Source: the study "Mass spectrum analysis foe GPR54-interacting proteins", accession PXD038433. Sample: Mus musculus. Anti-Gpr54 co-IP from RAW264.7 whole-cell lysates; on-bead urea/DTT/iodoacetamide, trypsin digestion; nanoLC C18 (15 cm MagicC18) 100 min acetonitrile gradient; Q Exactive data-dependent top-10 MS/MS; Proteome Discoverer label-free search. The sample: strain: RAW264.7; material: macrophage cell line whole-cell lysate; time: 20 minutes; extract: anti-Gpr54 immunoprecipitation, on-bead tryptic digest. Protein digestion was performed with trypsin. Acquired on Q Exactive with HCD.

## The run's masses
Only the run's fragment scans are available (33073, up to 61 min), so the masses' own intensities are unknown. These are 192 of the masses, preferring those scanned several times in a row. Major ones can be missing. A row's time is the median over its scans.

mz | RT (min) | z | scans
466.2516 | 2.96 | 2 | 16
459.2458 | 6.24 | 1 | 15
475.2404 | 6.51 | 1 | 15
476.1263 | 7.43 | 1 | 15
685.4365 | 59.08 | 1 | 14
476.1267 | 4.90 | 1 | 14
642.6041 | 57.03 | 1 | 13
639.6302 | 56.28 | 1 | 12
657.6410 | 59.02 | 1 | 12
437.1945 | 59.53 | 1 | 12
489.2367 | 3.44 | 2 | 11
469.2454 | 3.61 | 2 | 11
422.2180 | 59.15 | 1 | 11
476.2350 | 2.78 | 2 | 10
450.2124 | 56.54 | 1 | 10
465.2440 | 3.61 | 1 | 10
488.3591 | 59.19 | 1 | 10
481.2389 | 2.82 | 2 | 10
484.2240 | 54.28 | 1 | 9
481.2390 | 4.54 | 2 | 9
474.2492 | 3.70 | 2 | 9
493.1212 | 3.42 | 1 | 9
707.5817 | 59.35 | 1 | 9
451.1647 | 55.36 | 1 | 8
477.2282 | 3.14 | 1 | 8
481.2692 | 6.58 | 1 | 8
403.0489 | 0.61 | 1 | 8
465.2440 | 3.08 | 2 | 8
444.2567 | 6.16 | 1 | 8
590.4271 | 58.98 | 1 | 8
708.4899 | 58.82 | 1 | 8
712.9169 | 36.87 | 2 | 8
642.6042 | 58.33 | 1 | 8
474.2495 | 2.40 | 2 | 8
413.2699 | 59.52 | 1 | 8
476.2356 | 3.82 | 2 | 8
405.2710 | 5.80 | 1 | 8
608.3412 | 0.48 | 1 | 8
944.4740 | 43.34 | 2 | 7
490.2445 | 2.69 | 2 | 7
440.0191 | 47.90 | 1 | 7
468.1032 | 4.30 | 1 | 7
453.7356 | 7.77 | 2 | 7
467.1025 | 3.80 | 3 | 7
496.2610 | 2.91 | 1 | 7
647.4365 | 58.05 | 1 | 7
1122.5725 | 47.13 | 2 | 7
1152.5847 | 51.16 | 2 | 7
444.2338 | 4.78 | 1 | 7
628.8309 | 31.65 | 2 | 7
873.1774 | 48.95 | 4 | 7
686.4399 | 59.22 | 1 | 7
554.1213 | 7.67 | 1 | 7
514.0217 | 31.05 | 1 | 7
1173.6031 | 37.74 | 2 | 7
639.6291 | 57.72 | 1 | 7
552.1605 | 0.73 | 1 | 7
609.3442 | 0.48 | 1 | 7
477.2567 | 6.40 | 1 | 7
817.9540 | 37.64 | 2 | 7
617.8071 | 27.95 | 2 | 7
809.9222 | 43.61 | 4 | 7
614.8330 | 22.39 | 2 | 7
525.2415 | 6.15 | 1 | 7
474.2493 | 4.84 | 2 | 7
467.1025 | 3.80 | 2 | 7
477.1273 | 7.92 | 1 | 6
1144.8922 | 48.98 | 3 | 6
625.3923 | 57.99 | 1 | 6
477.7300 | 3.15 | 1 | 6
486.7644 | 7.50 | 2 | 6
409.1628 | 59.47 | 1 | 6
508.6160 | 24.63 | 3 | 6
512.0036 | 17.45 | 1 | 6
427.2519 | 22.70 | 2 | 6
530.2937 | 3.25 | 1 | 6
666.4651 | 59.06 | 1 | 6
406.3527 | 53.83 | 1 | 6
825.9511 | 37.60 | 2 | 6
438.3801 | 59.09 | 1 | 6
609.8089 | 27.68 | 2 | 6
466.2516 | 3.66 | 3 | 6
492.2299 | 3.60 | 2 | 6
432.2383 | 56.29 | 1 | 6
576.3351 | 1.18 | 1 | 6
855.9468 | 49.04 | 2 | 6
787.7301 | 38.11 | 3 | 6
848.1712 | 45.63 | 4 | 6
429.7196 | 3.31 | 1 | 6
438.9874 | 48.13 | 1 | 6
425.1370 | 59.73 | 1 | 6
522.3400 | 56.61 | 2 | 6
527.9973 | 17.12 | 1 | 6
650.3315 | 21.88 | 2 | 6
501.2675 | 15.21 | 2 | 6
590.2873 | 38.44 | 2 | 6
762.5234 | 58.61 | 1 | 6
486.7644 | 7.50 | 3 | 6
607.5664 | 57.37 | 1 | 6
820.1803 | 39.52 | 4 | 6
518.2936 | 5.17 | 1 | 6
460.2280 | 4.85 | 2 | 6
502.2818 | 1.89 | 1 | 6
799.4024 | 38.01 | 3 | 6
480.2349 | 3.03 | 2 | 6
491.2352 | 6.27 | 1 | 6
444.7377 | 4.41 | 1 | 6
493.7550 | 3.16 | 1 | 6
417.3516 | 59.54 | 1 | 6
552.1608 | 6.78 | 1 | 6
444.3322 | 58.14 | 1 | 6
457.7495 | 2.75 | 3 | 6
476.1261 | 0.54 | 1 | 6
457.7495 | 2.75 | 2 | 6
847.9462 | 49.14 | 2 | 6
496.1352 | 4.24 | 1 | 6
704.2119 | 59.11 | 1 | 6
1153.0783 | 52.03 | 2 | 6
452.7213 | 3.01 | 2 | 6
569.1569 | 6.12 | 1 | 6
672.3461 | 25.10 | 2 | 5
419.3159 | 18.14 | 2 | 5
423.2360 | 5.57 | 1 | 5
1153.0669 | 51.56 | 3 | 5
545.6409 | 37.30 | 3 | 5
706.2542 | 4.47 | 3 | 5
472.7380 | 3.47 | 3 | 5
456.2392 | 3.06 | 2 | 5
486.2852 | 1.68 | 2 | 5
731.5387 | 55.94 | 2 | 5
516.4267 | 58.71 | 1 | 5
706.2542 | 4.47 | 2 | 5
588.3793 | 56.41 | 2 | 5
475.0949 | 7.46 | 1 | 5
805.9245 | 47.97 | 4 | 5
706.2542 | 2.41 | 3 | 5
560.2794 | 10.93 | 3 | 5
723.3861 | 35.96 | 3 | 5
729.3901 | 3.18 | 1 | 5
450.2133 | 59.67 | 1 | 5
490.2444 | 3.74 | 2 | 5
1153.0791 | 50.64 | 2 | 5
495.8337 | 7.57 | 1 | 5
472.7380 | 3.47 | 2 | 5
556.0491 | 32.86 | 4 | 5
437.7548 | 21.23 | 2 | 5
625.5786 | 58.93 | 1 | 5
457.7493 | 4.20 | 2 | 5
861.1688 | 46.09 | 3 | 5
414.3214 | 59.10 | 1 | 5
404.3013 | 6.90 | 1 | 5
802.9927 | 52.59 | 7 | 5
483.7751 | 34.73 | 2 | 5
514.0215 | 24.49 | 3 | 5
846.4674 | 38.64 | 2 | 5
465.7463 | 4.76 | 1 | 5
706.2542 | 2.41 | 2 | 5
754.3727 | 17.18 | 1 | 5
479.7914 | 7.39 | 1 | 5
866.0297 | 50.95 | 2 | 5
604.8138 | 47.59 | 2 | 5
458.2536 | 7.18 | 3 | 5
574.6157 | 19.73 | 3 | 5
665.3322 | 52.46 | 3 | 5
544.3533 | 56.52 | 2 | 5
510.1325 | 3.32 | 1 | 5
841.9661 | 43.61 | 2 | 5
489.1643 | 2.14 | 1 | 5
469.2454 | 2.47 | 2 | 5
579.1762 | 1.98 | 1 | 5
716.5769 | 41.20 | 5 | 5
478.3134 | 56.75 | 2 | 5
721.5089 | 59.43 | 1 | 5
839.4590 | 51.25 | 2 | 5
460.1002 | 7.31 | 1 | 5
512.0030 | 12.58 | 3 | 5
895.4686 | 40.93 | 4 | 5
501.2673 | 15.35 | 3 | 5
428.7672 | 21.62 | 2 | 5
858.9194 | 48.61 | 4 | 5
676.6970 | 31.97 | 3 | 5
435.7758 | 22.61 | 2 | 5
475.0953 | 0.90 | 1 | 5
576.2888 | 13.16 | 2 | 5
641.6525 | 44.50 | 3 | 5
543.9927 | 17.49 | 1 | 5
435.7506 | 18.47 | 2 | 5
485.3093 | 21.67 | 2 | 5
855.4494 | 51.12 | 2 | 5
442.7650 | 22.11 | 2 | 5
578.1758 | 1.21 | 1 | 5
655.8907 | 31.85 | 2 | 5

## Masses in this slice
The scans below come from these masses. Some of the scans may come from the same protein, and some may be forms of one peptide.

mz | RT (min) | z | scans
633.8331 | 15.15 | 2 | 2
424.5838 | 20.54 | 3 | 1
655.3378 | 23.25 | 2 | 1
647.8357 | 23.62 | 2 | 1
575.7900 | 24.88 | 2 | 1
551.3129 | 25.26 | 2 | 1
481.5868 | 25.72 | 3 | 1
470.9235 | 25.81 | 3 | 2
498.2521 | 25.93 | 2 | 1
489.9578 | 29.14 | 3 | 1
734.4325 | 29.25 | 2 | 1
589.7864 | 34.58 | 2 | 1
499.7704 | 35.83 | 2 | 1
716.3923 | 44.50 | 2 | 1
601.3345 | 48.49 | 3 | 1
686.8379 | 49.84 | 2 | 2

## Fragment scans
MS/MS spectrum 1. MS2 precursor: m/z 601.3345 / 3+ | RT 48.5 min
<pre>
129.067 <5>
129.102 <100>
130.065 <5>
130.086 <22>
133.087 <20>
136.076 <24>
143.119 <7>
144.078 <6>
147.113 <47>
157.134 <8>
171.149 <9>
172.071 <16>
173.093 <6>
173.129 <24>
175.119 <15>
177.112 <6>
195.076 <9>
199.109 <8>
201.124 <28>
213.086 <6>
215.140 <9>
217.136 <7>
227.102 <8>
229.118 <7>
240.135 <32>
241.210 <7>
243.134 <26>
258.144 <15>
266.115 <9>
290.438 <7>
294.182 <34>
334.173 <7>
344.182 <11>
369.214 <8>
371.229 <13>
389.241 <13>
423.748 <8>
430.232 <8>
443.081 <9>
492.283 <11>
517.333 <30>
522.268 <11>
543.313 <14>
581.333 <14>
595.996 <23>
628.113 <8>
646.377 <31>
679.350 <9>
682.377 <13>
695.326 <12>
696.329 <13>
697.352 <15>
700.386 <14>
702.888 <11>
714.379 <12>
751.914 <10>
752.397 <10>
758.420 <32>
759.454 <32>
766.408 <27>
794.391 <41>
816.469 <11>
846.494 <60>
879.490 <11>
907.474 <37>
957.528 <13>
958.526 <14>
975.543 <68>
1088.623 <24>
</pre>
Sequence: [Carbamyl]-QKVDSLLESLEKIEK (prob. 0.75) / anything else (prob. 0.25)
Annotation: 129.10 is y1-H2O, 130.09 is y1-NH3, 144.08 is a1, 147.11 is y1, 172.07 is b1, 258.14 is y2-H2O, 371.23 is y3-H2O, 389.24 is y3, 423.75 is y7++, 430.23 is int(KVDS), 517.33 is y4, 522.27 is b9++, 646.38 is y5, 697.35 is b6-NH3, 714.38 is b6, 751.91 is y13++, 759.45 is y6, 846.49 is y7, 957.53 is y8-H2O, 958.53 is y8-NH3, 975.54 is y8, 1088.62 is y9

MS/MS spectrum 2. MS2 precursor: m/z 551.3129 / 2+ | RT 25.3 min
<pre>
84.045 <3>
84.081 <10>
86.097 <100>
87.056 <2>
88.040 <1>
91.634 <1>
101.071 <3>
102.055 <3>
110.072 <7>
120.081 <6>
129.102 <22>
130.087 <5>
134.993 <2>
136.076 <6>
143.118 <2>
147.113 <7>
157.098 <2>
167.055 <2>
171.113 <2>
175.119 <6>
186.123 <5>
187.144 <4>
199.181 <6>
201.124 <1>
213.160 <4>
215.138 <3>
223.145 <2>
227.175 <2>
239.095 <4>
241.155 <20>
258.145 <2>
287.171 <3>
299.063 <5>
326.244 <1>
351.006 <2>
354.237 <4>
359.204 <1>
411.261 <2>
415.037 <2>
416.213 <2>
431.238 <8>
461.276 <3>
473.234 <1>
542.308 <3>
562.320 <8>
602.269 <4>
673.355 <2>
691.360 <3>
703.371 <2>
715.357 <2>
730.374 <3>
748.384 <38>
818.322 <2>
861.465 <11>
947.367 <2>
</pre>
Sequence: [Formyl]-VLLGETGKEK (prob. 0.85) / anything else (prob. 0.15)
Annotation: 84.05 is imm(E-H2O), 84.08 is imm(K-NH3), 86.10 is imm(L/I), 102.06 is imm(E), 129.10 is y1-H2O, 130.09 is y1-NH3, 143.12 is int(LG-CO), 147.11 is y1, 171.11 is int(LG), 186.12 is int(GK), 199.18 is int(LL-CO), 213.16 is a2, 223.15 is b2-H2O, 227.18 is int(LL), 241.16 is b2, 258.15 is y2-H2O, 287.17 is int(TGK), 326.24 is a3, 354.24 is b3, 411.26 is b4, 416.21 is int(ETGK), 431.24 is y8++, 461.28 is y4, 542.31 is precursor-H2O++, 562.32 is y5, 673.36 is y6-H2O, 691.36 is y6, 730.37 is y7-H2O, 748.38 is y7, 861.47 is y8

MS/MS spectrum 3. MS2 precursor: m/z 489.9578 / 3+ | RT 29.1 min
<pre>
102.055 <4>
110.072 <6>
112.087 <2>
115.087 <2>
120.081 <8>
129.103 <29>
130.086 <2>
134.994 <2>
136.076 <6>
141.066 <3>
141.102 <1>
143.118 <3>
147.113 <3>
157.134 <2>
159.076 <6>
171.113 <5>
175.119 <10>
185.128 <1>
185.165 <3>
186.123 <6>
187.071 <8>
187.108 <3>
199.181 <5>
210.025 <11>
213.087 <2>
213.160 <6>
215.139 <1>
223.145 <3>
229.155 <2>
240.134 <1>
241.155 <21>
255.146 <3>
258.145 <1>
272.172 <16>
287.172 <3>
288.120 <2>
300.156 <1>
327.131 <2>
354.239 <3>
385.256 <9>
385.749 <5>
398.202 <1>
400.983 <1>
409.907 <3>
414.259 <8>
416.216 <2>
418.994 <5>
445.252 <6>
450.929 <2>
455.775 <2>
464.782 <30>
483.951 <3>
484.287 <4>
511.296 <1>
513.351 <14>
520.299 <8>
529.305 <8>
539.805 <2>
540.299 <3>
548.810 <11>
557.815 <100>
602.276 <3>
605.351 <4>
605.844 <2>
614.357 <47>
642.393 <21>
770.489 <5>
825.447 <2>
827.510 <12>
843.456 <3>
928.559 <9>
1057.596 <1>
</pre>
Compared with scan 2, the neutral mass is about 366.24 Da heavier. Shared peaks include scan 2's b2 and b3. Shifted by that mass, divided by the ion's charge: that scan's y1 to 513.35 (y4 here), y4 to 827.51 (y7 here), y5 to 928.56 (y8 here), y6 to 1057.60 (y9 here), y8++ to 614.36 (y11++ here).
Sequence: [Formyl]-VLLGETGKEKLPR (prob. 0.85) / anything else (prob. 0.15)
Annotation: 102.06 is imm(E), 112.09 is imm(R-NH3), 141.07 is int(TG-H2O), 143.12 is int(LG-CO), 159.08 is int(TG), 171.11 is int(LG), 175.12 is y1, 186.12 is int(GK), 187.07 is int(GE), 213.16 is a2, 223.15 is b2-H2O, 240.13 is int(KE-H2O), 241.16 is b2, 255.15 is y2-NH3, 258.15 is int(KE), 272.17 is y2, 287.17 is int(TGK), 288.12 is int(GET), 300.16 is int(LGE), 354.24 is b3, 385.26 is y3, 385.75 is y6++, 409.91 is y11+++, 414.26 is y7++, 416.22 is int(ETGK), 455.78 is y8-H2O++, 464.78 is y8++, 483.95 is precursor-H2O+++, 484.29 is precursor-H2O+++ 13C, 513.35 is y4, 520.30 is y9-H2O++, 529.31 is y9++, 540.30 is b5, 548.81 is y10-H2O++, 557.82 is y10++, 605.35 is y11-H2O++, 605.84 is y11-NH3++, 614.36 is y11++, 642.39 is y5, 770.49 is y6, 827.51 is y7, 928.56 is y8, 1057.60 is y9

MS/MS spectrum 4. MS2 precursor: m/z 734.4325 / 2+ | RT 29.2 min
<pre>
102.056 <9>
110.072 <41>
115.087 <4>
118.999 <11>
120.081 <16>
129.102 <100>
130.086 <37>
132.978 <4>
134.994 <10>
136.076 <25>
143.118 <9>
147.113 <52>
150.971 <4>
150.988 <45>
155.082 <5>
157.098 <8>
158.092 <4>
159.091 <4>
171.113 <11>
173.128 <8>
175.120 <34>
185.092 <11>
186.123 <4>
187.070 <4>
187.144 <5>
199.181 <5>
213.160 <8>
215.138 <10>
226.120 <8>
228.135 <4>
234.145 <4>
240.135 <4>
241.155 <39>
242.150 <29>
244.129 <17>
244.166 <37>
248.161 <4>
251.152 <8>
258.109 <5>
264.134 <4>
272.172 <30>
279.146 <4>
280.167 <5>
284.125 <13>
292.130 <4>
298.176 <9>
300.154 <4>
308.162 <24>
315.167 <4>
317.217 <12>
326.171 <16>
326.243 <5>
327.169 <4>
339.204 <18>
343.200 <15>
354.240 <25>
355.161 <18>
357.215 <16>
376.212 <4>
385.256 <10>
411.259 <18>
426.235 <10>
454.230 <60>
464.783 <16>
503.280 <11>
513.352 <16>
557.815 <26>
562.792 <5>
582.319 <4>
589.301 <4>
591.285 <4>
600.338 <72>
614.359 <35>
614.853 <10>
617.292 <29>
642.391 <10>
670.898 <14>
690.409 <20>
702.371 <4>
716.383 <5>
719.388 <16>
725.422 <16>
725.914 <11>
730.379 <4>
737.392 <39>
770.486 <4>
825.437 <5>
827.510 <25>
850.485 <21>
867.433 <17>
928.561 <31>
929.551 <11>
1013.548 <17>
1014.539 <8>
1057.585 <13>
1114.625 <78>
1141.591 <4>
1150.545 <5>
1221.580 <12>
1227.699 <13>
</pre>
Same neutral mass as scan 3, in a different charge state and at about the same time. Shared peaks include scan 3's y4, y5, y6, y7, y8, y8++, y10++ and y11++.
Sequence: [Formyl]-VLLGETGKEKLPR (prob. 0.85) / anything else (prob. 0.15)
Annotation: 102.06 is imm(E), 158.09 is y1-NH3, 175.12 is y1, 213.16 is a2, 241.16 is b2, 272.17 is y2, 300.15 is int(LGE), 315.17 is int(GKE), 326.24 is a3, 354.24 is b3, 385.26 is y3, 411.26 is b4, 464.78 is y8++, 513.35 is y4, 557.82 is y10++, 614.36 is y11++, 642.39 is y5, 670.90 is y12++, 725.42 is precursor-H2O++, 725.91 is precursor-NH3++, 770.49 is y6, 827.51 is y7, 928.56 is y8, 1114.63 is y10, 1227.70 is y11

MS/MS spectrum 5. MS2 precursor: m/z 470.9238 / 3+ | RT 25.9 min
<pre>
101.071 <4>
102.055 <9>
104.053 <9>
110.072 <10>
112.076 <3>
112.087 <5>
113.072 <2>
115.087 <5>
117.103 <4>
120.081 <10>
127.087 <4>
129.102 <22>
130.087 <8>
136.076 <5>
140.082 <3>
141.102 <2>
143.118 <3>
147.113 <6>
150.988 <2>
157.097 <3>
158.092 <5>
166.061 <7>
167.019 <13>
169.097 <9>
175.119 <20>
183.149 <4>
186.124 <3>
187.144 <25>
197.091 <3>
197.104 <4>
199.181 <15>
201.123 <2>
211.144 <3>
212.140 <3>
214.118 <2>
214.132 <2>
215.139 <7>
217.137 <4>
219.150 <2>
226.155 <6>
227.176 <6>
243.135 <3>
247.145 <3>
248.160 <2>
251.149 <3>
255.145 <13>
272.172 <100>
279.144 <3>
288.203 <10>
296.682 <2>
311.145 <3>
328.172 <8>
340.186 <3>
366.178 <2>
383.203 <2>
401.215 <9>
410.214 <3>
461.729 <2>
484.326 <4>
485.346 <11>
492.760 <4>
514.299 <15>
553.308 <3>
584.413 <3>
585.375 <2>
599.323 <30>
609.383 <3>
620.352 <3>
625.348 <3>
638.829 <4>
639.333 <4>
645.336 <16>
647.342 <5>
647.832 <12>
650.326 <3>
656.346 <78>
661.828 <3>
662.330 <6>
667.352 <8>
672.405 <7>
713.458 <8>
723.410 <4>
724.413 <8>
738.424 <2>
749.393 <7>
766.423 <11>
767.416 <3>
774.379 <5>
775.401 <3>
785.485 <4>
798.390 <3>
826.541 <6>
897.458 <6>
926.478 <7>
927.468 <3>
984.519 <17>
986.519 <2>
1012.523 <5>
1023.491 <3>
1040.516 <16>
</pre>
Sequence: VNGRPLEMIEPR (prob. 0.99)
Annotation: 102.06 is imm(E), 104.05 is imm(M), 112.09 is imm(R-NH3), 158.09 is y1-NH3, 175.12 is y1, 183.15 is int(PL-CO), 186.12 is a2, 197.09 is b2-NH3, 211.14 is int(PL), 214.12 is b2, 214.13 is int(GR), 215.14 is int(LE-CO), 243.14 is int(LE), 255.15 is y2-NH3, 272.17 is y2, 328.17 is int(NGR), 340.19 is int(PLE), 383.20 is y3-H2O, 401.22 is y3, 410.21 is b4-NH3, 492.76 is y8++, 514.30 is y4, 599.32 is y10++, 620.35 is b6-NH3, 645.34 is y5, 647.34 is y11-H2O++, 647.83 is y11-NH3++, 656.35 is y11++, 738.42 is a7, 749.39 is b7-NH3, 766.42 is b7, 774.38 is y6, 897.46 is b8, 984.52 is y8

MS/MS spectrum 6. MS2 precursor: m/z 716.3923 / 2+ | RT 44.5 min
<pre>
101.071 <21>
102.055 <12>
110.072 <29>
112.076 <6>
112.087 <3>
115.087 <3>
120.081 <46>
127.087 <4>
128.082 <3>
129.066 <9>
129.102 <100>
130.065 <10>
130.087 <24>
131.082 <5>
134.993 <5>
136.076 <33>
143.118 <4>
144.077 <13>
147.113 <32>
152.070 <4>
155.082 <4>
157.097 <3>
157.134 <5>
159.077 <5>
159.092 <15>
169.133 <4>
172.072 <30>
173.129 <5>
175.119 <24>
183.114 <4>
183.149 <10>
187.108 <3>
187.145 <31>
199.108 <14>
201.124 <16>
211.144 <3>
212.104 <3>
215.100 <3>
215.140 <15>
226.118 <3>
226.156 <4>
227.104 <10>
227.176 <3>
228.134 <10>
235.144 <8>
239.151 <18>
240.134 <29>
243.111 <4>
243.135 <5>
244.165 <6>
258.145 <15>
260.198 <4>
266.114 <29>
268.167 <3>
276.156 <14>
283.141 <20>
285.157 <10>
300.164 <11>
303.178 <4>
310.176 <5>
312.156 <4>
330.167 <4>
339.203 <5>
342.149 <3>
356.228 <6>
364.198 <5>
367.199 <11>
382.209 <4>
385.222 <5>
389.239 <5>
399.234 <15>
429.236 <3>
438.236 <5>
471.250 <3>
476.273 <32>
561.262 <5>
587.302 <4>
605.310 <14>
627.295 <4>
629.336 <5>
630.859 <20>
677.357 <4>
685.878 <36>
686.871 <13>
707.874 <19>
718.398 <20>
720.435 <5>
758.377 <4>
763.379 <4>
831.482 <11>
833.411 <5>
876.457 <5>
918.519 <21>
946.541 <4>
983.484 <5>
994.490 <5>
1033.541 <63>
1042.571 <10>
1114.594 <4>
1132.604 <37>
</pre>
Sequence: [Carbamyl]-QKVDSLLESLEK (prob. 0.85) / anything else (prob. 0.15)
Annotation: 101.07 is imm(Q), 102.06 is imm(E), 129.10 is y1-H2O, 130.09 is y1-NH3, 144.08 is a1, 147.11 is y1, 172.07 is b1, 258.15 is y2-H2O, 276.16 is y2, 283.14 is b2-NH3, 300.16 is b2, 312.16 is int(LES-H2O), 330.17 is int(LES), 382.21 is b3-NH3, 389.24 is y3, 399.23 is b3, 429.24 is int(DSLL), 476.27 is y4, 587.30 is y5-H2O, 605.31 is y5, 630.86 is y11++, 707.87 is precursor-NH3++, 718.40 is y6, 831.48 is y7, 918.52 is y8, 1033.54 is y9, 1114.59 is y10-H2O, 1132.60 is y10

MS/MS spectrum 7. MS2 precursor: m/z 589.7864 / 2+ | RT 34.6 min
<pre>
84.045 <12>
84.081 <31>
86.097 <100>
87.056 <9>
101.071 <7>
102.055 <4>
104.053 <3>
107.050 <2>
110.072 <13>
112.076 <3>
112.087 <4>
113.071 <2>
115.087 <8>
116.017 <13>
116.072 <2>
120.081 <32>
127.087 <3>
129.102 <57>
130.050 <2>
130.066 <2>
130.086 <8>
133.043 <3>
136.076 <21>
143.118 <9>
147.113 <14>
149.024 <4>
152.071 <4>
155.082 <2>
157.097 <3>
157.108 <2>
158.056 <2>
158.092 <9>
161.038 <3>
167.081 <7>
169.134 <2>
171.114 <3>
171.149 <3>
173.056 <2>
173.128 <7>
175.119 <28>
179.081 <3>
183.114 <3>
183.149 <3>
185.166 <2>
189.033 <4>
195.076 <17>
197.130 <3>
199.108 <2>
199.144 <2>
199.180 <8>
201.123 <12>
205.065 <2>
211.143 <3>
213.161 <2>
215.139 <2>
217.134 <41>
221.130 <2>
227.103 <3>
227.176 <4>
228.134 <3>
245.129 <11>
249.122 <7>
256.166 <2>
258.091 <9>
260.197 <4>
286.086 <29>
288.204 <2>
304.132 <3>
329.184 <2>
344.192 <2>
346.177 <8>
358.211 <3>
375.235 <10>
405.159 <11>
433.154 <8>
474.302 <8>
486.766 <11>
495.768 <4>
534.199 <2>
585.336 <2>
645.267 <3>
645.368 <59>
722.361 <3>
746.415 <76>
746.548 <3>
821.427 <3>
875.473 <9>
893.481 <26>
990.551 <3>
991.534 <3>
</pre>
Sequence: [Formyl]-C[Carbamidomethyl]PFTGNVSIR (prob. 0.90)
Annotation: 86.10 is imm(L/I), 87.06 is imm(N), 112.09 is imm(R-NH3), 120.08 is imm(F), 133.04 is imm(C(cam)), 157.11 is y1-H2O, 158.09 is y1-NH3, 161.04 is a1, 173.13 is int(SI-CO), 175.12 is y1, 183.11 is int(SI-H2O), 189.03 is b1, 201.12 is int(SI), 217.13 is int(PF-CO), 221.13 is int(FT-CO), 245.13 is int(PF), 249.12 is int(FT), 258.09 is a2, 286.09 is b2, 288.20 is y2, 346.18 is int(PFT), 358.21 is y3-NH3, 375.24 is y3, 405.16 is a3, 433.15 is b3, 474.30 is y4, 486.77 is y9-H2O++, 495.77 is y9++, 534.20 is b4, 645.37 is y6, 746.42 is y7, 875.47 is y8-H2O, 893.48 is y8

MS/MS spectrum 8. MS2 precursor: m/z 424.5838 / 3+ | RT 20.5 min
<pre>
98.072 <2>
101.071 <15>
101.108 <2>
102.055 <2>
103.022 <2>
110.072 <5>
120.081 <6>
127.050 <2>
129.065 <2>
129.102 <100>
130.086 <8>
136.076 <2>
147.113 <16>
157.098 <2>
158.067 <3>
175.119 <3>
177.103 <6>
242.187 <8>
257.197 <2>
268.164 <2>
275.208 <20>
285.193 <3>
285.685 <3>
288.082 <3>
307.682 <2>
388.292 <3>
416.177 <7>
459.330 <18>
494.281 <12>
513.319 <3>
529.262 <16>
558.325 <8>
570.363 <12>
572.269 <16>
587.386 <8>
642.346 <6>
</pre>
Sequence: [Carbamyl]-LKGDDLQAIKK (prob. 0.85) / anything else (prob. 0.15)
Annotation: 101.07 is imm(Q), 101.11 is imm(K), 129.10 is a1, 130.09 is y1-NH3, 147.11 is y1, 157.10 is b1, 242.19 is int(IK), 257.20 is a2, 268.16 is b2-NH3, 275.21 is y2, 285.19 is b2, 285.69 is y5-NH3++, 288.08 is int(GDD), 388.29 is y3, 416.18 is int(KGDD), 459.33 is y4, 494.28 is y9++, 558.33 is y10++, 570.36 is y5-NH3, 572.27 is b5, 587.39 is y5

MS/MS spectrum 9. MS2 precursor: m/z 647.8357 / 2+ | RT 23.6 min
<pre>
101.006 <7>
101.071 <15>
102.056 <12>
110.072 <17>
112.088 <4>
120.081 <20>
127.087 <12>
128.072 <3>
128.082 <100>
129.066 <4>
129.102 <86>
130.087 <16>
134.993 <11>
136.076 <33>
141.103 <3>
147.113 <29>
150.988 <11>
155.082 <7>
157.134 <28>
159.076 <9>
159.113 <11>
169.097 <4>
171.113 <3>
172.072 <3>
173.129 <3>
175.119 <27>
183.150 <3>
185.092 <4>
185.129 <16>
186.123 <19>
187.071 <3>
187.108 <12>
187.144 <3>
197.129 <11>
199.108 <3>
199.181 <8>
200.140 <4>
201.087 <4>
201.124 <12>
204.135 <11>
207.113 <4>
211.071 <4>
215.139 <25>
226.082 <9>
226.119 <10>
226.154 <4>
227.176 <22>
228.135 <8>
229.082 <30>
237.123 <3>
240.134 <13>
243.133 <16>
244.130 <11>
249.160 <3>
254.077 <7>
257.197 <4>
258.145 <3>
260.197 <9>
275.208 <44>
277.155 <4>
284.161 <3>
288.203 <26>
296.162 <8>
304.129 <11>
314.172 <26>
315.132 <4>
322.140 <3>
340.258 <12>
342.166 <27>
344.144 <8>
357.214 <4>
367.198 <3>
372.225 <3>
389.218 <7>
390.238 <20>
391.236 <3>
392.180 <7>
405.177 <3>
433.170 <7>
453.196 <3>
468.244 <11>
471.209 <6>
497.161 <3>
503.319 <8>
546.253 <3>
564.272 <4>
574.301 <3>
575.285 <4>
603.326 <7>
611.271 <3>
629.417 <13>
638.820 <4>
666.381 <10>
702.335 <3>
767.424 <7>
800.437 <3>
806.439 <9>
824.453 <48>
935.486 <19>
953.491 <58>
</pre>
Sequence: [Formyl]-EAIEGTYIDKK (prob. 0.85) / anything else (prob. 0.15)
Annotation: 102.06 is imm(E), 129.10 is y1-H2O, 130.09 is y1-NH3, 136.08 is imm(Y), 147.11 is y1, 201.09 is a2, 211.07 is b2-H2O, 229.08 is b2, 257.20 is y2-H2O, 275.21 is y2, 304.13 is int(GTY-H2O), 314.17 is a3, 322.14 is int(GTY), 342.17 is b3, 357.21 is int(IDK), 372.23 is y3-H2O, 390.24 is y3, 392.18 is int(YID), 453.20 is b4-H2O, 468.24 is y8-H2O++, 471.21 is b4, 503.32 is y4, 611.27 is b6-H2O, 638.82 is precursor-H2O++, 666.38 is y5, 767.42 is y6, 806.44 is y7-H2O, 824.45 is y7, 935.49 is y8-H2O, 953.49 is y8

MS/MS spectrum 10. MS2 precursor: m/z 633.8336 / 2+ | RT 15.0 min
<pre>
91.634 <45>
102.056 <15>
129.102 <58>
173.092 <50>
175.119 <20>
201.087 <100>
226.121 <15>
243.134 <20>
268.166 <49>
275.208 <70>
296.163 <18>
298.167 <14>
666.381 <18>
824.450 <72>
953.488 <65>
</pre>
Compared with scan 9, this peptide measures about 28.00 Da lighter. Shared peaks include that scan's y2, y5, y7 and y8.
Sequence: EAIEGTYIDKK (prob. 0.99)
Annotation: 102.06 is a1, 129.10 is y1-H2O, 173.09 is a2, 201.09 is b2, 243.13 is int(IE), 275.21 is y2, 296.16 is b3-H2O, 666.38 is y5, 824.45 is y7, 953.49 is y8

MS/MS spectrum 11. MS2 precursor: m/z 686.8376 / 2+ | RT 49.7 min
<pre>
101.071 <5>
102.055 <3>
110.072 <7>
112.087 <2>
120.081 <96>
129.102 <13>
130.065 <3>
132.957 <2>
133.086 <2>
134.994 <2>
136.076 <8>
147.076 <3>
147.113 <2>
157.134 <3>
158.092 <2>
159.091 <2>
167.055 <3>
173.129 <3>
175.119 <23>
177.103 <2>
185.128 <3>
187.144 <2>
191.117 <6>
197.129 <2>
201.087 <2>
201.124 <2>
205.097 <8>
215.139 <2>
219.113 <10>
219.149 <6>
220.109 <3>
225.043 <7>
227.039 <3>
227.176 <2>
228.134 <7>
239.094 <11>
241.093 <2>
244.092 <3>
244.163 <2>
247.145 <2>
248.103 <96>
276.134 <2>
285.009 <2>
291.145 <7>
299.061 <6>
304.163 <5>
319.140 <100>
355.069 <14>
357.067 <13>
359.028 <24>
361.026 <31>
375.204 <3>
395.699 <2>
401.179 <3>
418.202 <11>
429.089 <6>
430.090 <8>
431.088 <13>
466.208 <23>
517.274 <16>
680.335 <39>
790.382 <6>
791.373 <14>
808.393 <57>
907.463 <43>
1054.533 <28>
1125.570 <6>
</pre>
Sequence: [Carbamyl]-GFAFVQYVNER (prob. 0.90)
Annotation: 101.07 is imm(Q), 102.06 is imm(E), 112.09 is imm(R-NH3), 120.08 is imm(F), 136.08 is imm(Y), 158.09 is y1-NH3, 175.12 is y1, 191.12 is int(FA-CO), 219.11 is int(FA), 219.15 is int(FV-CO), 220.11 is a2, 228.13 is int(VQ), 244.09 is int(NE), 247.15 is int(FV), 248.10 is b2, 291.15 is a3, 304.16 is y2, 319.14 is b3, 375.20 is int(FVQ), 395.70 is y6-H2O++, 401.18 is y3-NH3, 418.20 is y3, 466.21 is b4, 517.27 is y4, 680.34 is y5, 790.38 is y6-H2O, 791.37 is y6-NH3, 808.39 is y6, 907.46 is y7, 1054.53 is y8, 1125.57 is y9

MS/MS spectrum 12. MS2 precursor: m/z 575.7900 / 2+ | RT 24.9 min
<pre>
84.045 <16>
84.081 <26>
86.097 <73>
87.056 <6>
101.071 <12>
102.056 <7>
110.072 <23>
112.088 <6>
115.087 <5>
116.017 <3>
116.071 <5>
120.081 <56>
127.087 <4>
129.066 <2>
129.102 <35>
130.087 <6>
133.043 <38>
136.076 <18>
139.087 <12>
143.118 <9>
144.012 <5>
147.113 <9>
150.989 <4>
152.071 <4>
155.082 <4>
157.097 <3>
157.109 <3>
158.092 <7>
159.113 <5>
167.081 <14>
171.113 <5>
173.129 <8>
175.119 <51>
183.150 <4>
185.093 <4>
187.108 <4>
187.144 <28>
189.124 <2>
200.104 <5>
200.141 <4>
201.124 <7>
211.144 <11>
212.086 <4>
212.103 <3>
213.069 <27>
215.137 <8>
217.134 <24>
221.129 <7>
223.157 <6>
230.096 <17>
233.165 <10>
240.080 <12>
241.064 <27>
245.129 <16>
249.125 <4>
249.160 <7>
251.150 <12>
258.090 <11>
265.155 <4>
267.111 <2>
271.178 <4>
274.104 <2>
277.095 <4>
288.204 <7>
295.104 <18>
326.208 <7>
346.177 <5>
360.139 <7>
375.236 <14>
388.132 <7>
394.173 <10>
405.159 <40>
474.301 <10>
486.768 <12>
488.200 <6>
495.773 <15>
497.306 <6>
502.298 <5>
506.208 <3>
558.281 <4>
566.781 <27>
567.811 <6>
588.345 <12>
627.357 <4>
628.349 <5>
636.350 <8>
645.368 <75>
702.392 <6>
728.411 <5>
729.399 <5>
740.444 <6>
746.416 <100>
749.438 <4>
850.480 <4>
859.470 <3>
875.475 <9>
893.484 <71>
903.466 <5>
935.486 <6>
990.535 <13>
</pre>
Relative to scan 7, this peptide measures about 27.99 Da lighter. Recurring here: that scan's y1, y2, y3, y4, y6, y7, y8 and y9++. Moved by the same mass: that scan's b2 to 258.09, b3 to 405.16, b4 to 506.21.
Sequence: C[Carbamidomethyl]PFTGNVSIR (prob. 0.99)
Annotation: 86.10 is imm(L/I), 87.06 is imm(N), 112.09 is imm(R-NH3), 120.08 is imm(F), 133.04 is a1, 157.11 is y1-H2O, 158.09 is y1-NH3, 159.11 is int(VS-CO), 173.13 is int(SI-CO), 175.12 is y1, 187.11 is int(VS), 201.12 is int(SI), 217.13 is int(PF-CO), 221.13 is int(FT-CO), 230.10 is a2, 240.08 is b2-H2O, 245.13 is int(PF), 249.13 is int(FT), 258.09 is b2, 271.18 is y2-NH3, 288.20 is y2, 346.18 is int(PFT), 375.24 is y3, 405.16 is b3, 474.30 is y4, 486.77 is y9-H2O++, 488.20 is b4-H2O, 495.77 is y9++, 506.21 is b4, 566.78 is precursor-H2O++, 588.35 is y5, 627.36 is y6-H2O, 645.37 is y6, 728.41 is y7-H2O, 746.42 is y7, 875.48 is y8-H2O, 893.48 is y8, 990.54 is y9

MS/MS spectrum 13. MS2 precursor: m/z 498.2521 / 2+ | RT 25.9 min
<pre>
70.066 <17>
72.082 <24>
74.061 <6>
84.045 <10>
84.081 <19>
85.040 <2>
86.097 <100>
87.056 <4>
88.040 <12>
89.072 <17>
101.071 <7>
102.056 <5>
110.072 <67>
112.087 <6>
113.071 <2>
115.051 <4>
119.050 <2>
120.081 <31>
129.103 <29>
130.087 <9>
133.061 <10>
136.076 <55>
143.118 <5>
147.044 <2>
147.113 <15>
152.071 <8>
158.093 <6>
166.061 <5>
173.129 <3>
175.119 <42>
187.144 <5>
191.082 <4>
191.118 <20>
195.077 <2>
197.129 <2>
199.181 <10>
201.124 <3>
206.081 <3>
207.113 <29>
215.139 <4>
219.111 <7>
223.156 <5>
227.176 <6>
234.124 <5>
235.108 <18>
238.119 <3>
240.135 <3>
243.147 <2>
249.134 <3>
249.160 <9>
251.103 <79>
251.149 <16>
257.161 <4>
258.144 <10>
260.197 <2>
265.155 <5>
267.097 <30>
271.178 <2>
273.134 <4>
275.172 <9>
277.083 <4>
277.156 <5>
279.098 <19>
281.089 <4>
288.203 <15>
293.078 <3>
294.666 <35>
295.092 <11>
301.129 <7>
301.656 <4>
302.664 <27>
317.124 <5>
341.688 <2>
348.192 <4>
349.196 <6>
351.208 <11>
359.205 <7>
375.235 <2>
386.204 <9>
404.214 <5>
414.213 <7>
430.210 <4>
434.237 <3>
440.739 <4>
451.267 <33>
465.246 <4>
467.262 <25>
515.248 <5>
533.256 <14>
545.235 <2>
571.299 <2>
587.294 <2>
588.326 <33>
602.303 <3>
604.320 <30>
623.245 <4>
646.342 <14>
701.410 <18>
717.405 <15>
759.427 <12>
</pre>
Sequence: DYLH[Oxidation]YIR (prob. 0.70) / anything else (prob. 0.30)
Annotation: 86.10 is imm(L/I), 88.04 is a1, 110.07 is imm(H), 112.09 is imm(R-NH3), 136.08 is imm(Y), 158.09 is y1-NH3, 175.12 is y1, 249.16 is int(YL-CO), 251.10 is a2, 271.18 is y2-NH3, 277.16 is int(YL), 279.10 is b2, 288.20 is y2, 302.66 is y4++, 317.12 is int(H[Oxidation]Y), 359.21 is y5++, 430.21 is int(YLH[Oxidation]), 434.24 is y3-NH3, 440.74 is y6++, 451.27 is y3, 545.24 is b4, 587.29 is y4-NH3, 604.32 is y4, 717.41 is y5

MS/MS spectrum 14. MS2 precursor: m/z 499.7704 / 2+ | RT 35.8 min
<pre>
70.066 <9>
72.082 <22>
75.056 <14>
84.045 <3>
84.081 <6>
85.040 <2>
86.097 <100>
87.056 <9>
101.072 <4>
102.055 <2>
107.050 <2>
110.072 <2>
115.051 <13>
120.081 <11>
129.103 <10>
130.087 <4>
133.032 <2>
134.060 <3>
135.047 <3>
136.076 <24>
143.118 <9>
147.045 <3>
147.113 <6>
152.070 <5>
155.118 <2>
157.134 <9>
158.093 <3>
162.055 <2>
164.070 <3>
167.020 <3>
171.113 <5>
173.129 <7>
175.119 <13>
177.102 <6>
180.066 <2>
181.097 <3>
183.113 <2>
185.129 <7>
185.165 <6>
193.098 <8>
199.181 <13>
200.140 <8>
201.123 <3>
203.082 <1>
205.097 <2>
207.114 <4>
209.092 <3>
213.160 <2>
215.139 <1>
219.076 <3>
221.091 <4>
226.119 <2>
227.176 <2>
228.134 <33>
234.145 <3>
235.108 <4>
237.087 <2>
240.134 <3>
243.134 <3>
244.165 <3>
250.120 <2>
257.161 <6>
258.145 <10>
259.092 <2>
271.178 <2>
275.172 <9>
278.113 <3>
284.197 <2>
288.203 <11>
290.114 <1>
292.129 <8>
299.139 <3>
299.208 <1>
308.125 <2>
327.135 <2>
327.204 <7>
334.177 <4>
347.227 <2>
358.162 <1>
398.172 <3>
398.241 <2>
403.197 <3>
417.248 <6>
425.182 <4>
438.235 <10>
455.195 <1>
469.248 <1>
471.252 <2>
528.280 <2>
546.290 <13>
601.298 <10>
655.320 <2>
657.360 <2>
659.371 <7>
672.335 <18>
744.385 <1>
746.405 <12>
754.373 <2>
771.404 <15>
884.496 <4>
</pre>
Sequence: [Carbamyl]-ALVAYYQK (prob. 0.85) / anything else (prob. 0.15)
Annotation: 72.08 is imm(V), 84.05 is imm(Q-NH3), 84.08 is imm(K-NH3), 86.10 is imm(L/I), 87.06 is a1, 101.07 is imm(Q), 115.05 is b1, 129.10 is y1-H2O, 130.09 is y1-NH3, 136.08 is imm(Y), 143.12 is int(VA-CO), 147.11 is y1, 171.11 is int(VA), 185.17 is int(LV-CO), 200.14 is a2, 207.11 is int(AY-CO), 213.16 is int(LV), 228.13 is b2, 235.11 is int(AY), 257.16 is y2-H2O, 258.15 is y2-NH3, 275.17 is y2, 284.20 is int(LVA), 292.13 is int(YQ), 299.14 is int(YY-CO), 299.21 is a3, 327.14 is int(YY), 327.20 is b3, 334.18 is int(VAY), 398.17 is int(AYY), 398.24 is b4, 438.24 is y3, 455.20 is int(YYQ), 601.30 is y4, 672.34 is y5, 754.37 is y6-NH3, 771.40 is y6, 884.50 is y7

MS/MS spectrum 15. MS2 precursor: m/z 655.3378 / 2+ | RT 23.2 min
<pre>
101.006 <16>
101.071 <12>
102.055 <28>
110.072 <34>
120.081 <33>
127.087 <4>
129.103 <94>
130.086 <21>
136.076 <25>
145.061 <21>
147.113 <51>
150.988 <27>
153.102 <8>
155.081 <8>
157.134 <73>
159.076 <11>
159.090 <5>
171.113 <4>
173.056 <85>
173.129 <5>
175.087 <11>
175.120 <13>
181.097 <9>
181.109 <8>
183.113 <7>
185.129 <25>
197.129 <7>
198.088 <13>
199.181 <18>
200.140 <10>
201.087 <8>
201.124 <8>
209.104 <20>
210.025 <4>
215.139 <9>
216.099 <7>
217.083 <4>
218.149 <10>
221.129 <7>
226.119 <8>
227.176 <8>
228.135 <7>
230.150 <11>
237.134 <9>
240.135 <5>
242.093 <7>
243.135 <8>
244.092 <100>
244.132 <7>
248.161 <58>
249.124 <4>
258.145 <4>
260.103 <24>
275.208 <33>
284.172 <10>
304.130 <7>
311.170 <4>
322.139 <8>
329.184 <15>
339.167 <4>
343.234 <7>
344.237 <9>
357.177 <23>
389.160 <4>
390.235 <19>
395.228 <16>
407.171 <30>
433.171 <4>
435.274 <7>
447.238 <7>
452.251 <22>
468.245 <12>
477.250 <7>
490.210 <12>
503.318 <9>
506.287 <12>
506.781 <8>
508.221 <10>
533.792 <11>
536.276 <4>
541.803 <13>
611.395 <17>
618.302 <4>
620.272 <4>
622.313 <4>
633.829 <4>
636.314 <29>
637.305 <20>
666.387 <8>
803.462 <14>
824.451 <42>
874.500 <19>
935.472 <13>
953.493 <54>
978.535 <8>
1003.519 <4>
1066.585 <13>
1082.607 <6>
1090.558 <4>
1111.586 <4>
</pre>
Compared with scan 10, the neutral mass is about 43.01 Da heavier. Shared peaks include scan 10's y2, y5, y7 and y8. Shifted by that mass: that scan's b2 to 244.09.
Sequence: [Carbamyl]-EAIEGTYIDKK (prob. 0.90)
Annotation: 102.06 is imm(E), 129.10 is y1-H2O, 130.09 is y1-NH3, 136.08 is imm(Y), 145.06 is a1, 147.11 is y1, 173.06 is b1, 216.10 is a2, 244.09 is b2, 275.21 is y2, 304.13 is int(GTY-H2O), 322.14 is int(GTY), 329.18 is a3, 339.17 is b3-H2O, 357.18 is b3, 390.24 is y3, 468.25 is y8-H2O++, 477.25 is y8++, 503.32 is y4, 533.79 is y9++, 666.39 is y5, 824.45 is y7, 953.49 is y8, 1066.59 is y9

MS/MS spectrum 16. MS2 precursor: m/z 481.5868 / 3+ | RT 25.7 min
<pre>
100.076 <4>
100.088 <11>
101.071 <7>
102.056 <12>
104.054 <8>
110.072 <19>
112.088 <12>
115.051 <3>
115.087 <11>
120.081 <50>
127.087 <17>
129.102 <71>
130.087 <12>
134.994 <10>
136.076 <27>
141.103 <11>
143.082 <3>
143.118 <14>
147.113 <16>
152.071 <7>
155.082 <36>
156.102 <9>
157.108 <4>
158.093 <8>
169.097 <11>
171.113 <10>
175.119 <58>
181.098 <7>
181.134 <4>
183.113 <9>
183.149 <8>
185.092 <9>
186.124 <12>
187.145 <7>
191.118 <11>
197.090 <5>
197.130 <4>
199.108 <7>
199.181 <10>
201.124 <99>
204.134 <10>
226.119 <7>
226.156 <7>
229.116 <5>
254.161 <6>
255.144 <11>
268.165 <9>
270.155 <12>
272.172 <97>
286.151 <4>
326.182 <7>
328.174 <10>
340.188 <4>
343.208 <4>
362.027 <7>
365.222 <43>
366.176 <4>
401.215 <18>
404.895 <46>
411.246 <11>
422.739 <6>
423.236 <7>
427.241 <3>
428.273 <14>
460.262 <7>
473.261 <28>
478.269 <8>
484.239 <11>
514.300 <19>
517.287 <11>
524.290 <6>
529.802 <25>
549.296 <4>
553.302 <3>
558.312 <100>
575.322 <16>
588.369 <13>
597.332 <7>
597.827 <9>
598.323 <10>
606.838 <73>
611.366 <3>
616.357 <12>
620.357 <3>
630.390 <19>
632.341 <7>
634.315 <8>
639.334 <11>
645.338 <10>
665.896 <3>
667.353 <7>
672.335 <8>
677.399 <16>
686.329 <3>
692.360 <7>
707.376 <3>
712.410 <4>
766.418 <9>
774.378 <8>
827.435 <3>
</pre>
Against scan 5, this peptide measures about 31.99 Da heavier. Recurring here: scan 5's y1, y2, y3 and y4. Shifted by that mass, divided by the ion's charge: scan 5's y11++ to 672.34.
Sequence: VNGRP[Oxidation]LEM[Oxidation]IEPR (prob. 0.65) / anything else (prob. 0.35)
Annotation: 102.06 is imm(E), 104.05 is imm(M), 112.09 is imm(R-NH3), 157.11 is y1-H2O, 158.09 is y1-NH3, 175.12 is y1, 186.12 is a2, 197.09 is b2-NH3, 254.16 is y2-H2O, 255.14 is y2-NH3, 272.17 is y2, 401.22 is y3, 427.24 is b4, 514.30 is y4, 597.33 is y5-CH4SO, 672.34 is y11++

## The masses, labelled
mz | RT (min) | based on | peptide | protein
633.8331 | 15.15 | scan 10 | EAIEGTYIDKK | Rps11
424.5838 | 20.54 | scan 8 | [Carbamyl]-LKGDDLQAIKK | Hnrnpc
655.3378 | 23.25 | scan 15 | [Carbamyl]-EAIEGTYIDKK | Rps11
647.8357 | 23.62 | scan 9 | [Formyl]-EAIEGTYIDKK | Rps11
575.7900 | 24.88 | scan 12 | C[Carbamidomethyl]PFTGNVSIR | Rps11
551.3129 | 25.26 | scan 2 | [Formyl]-VLLGETGKEK | Rps11
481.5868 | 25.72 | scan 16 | VNGRP[Oxidation]LEM[Oxidation]IEPR (uncertain) | Rps16, if the peptide is right
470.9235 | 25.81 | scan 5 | VNGRPLEMIEPR | Rps16
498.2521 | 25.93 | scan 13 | DYLH[Oxidation]YIR (uncertain) | Rps11, if the peptide is right
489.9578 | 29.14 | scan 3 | [Formyl]-VLLGETGKEKLPR | Rps11
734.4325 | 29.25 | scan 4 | [Formyl]-VLLGETGKEKLPR | Rps11
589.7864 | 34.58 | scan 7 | [Formyl]-C[Carbamidomethyl]PFTGNVSIR | Rps11
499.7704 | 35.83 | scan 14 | [Carbamyl]-ALVAYYQK | Rps16
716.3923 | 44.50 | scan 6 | [Carbamyl]-QKVDSLLESLEK | Hnrnpc
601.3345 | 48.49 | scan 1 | [Carbamyl]-QKVDSLLESLEKIEK (uncertain) | Hnrnpc, if the peptide is right
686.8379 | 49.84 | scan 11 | [Carbamyl]-GFAFVQYVNER | Hnrnpc

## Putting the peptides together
- Scans 2, 3, 4, 7, 9, 10, 12 and 15: 4 peptides of Small ribosomal subunit protein uS17 (Rps11, P62281). These scans cover residues 23-35 and 49-69 of its 158 residues. Scan 13 may belong here too.
- Scans 5 and 14: 2 peptides of Small ribosomal subunit protein uS9 (Rps16, P14131). These scans cover residues 34-45 and 91-98 of its 146 residues. Scan 16 may belong here too.
- Scans 6, 8 and 11: 3 peptides of Heterogeneous nuclear ribonucleoproteins C1/C2 (Hnrnpc, Q9Z204). These scans cover residues 51-61, 189-199 and 206-217 of its 313 residues. Scan 1 may belong here too.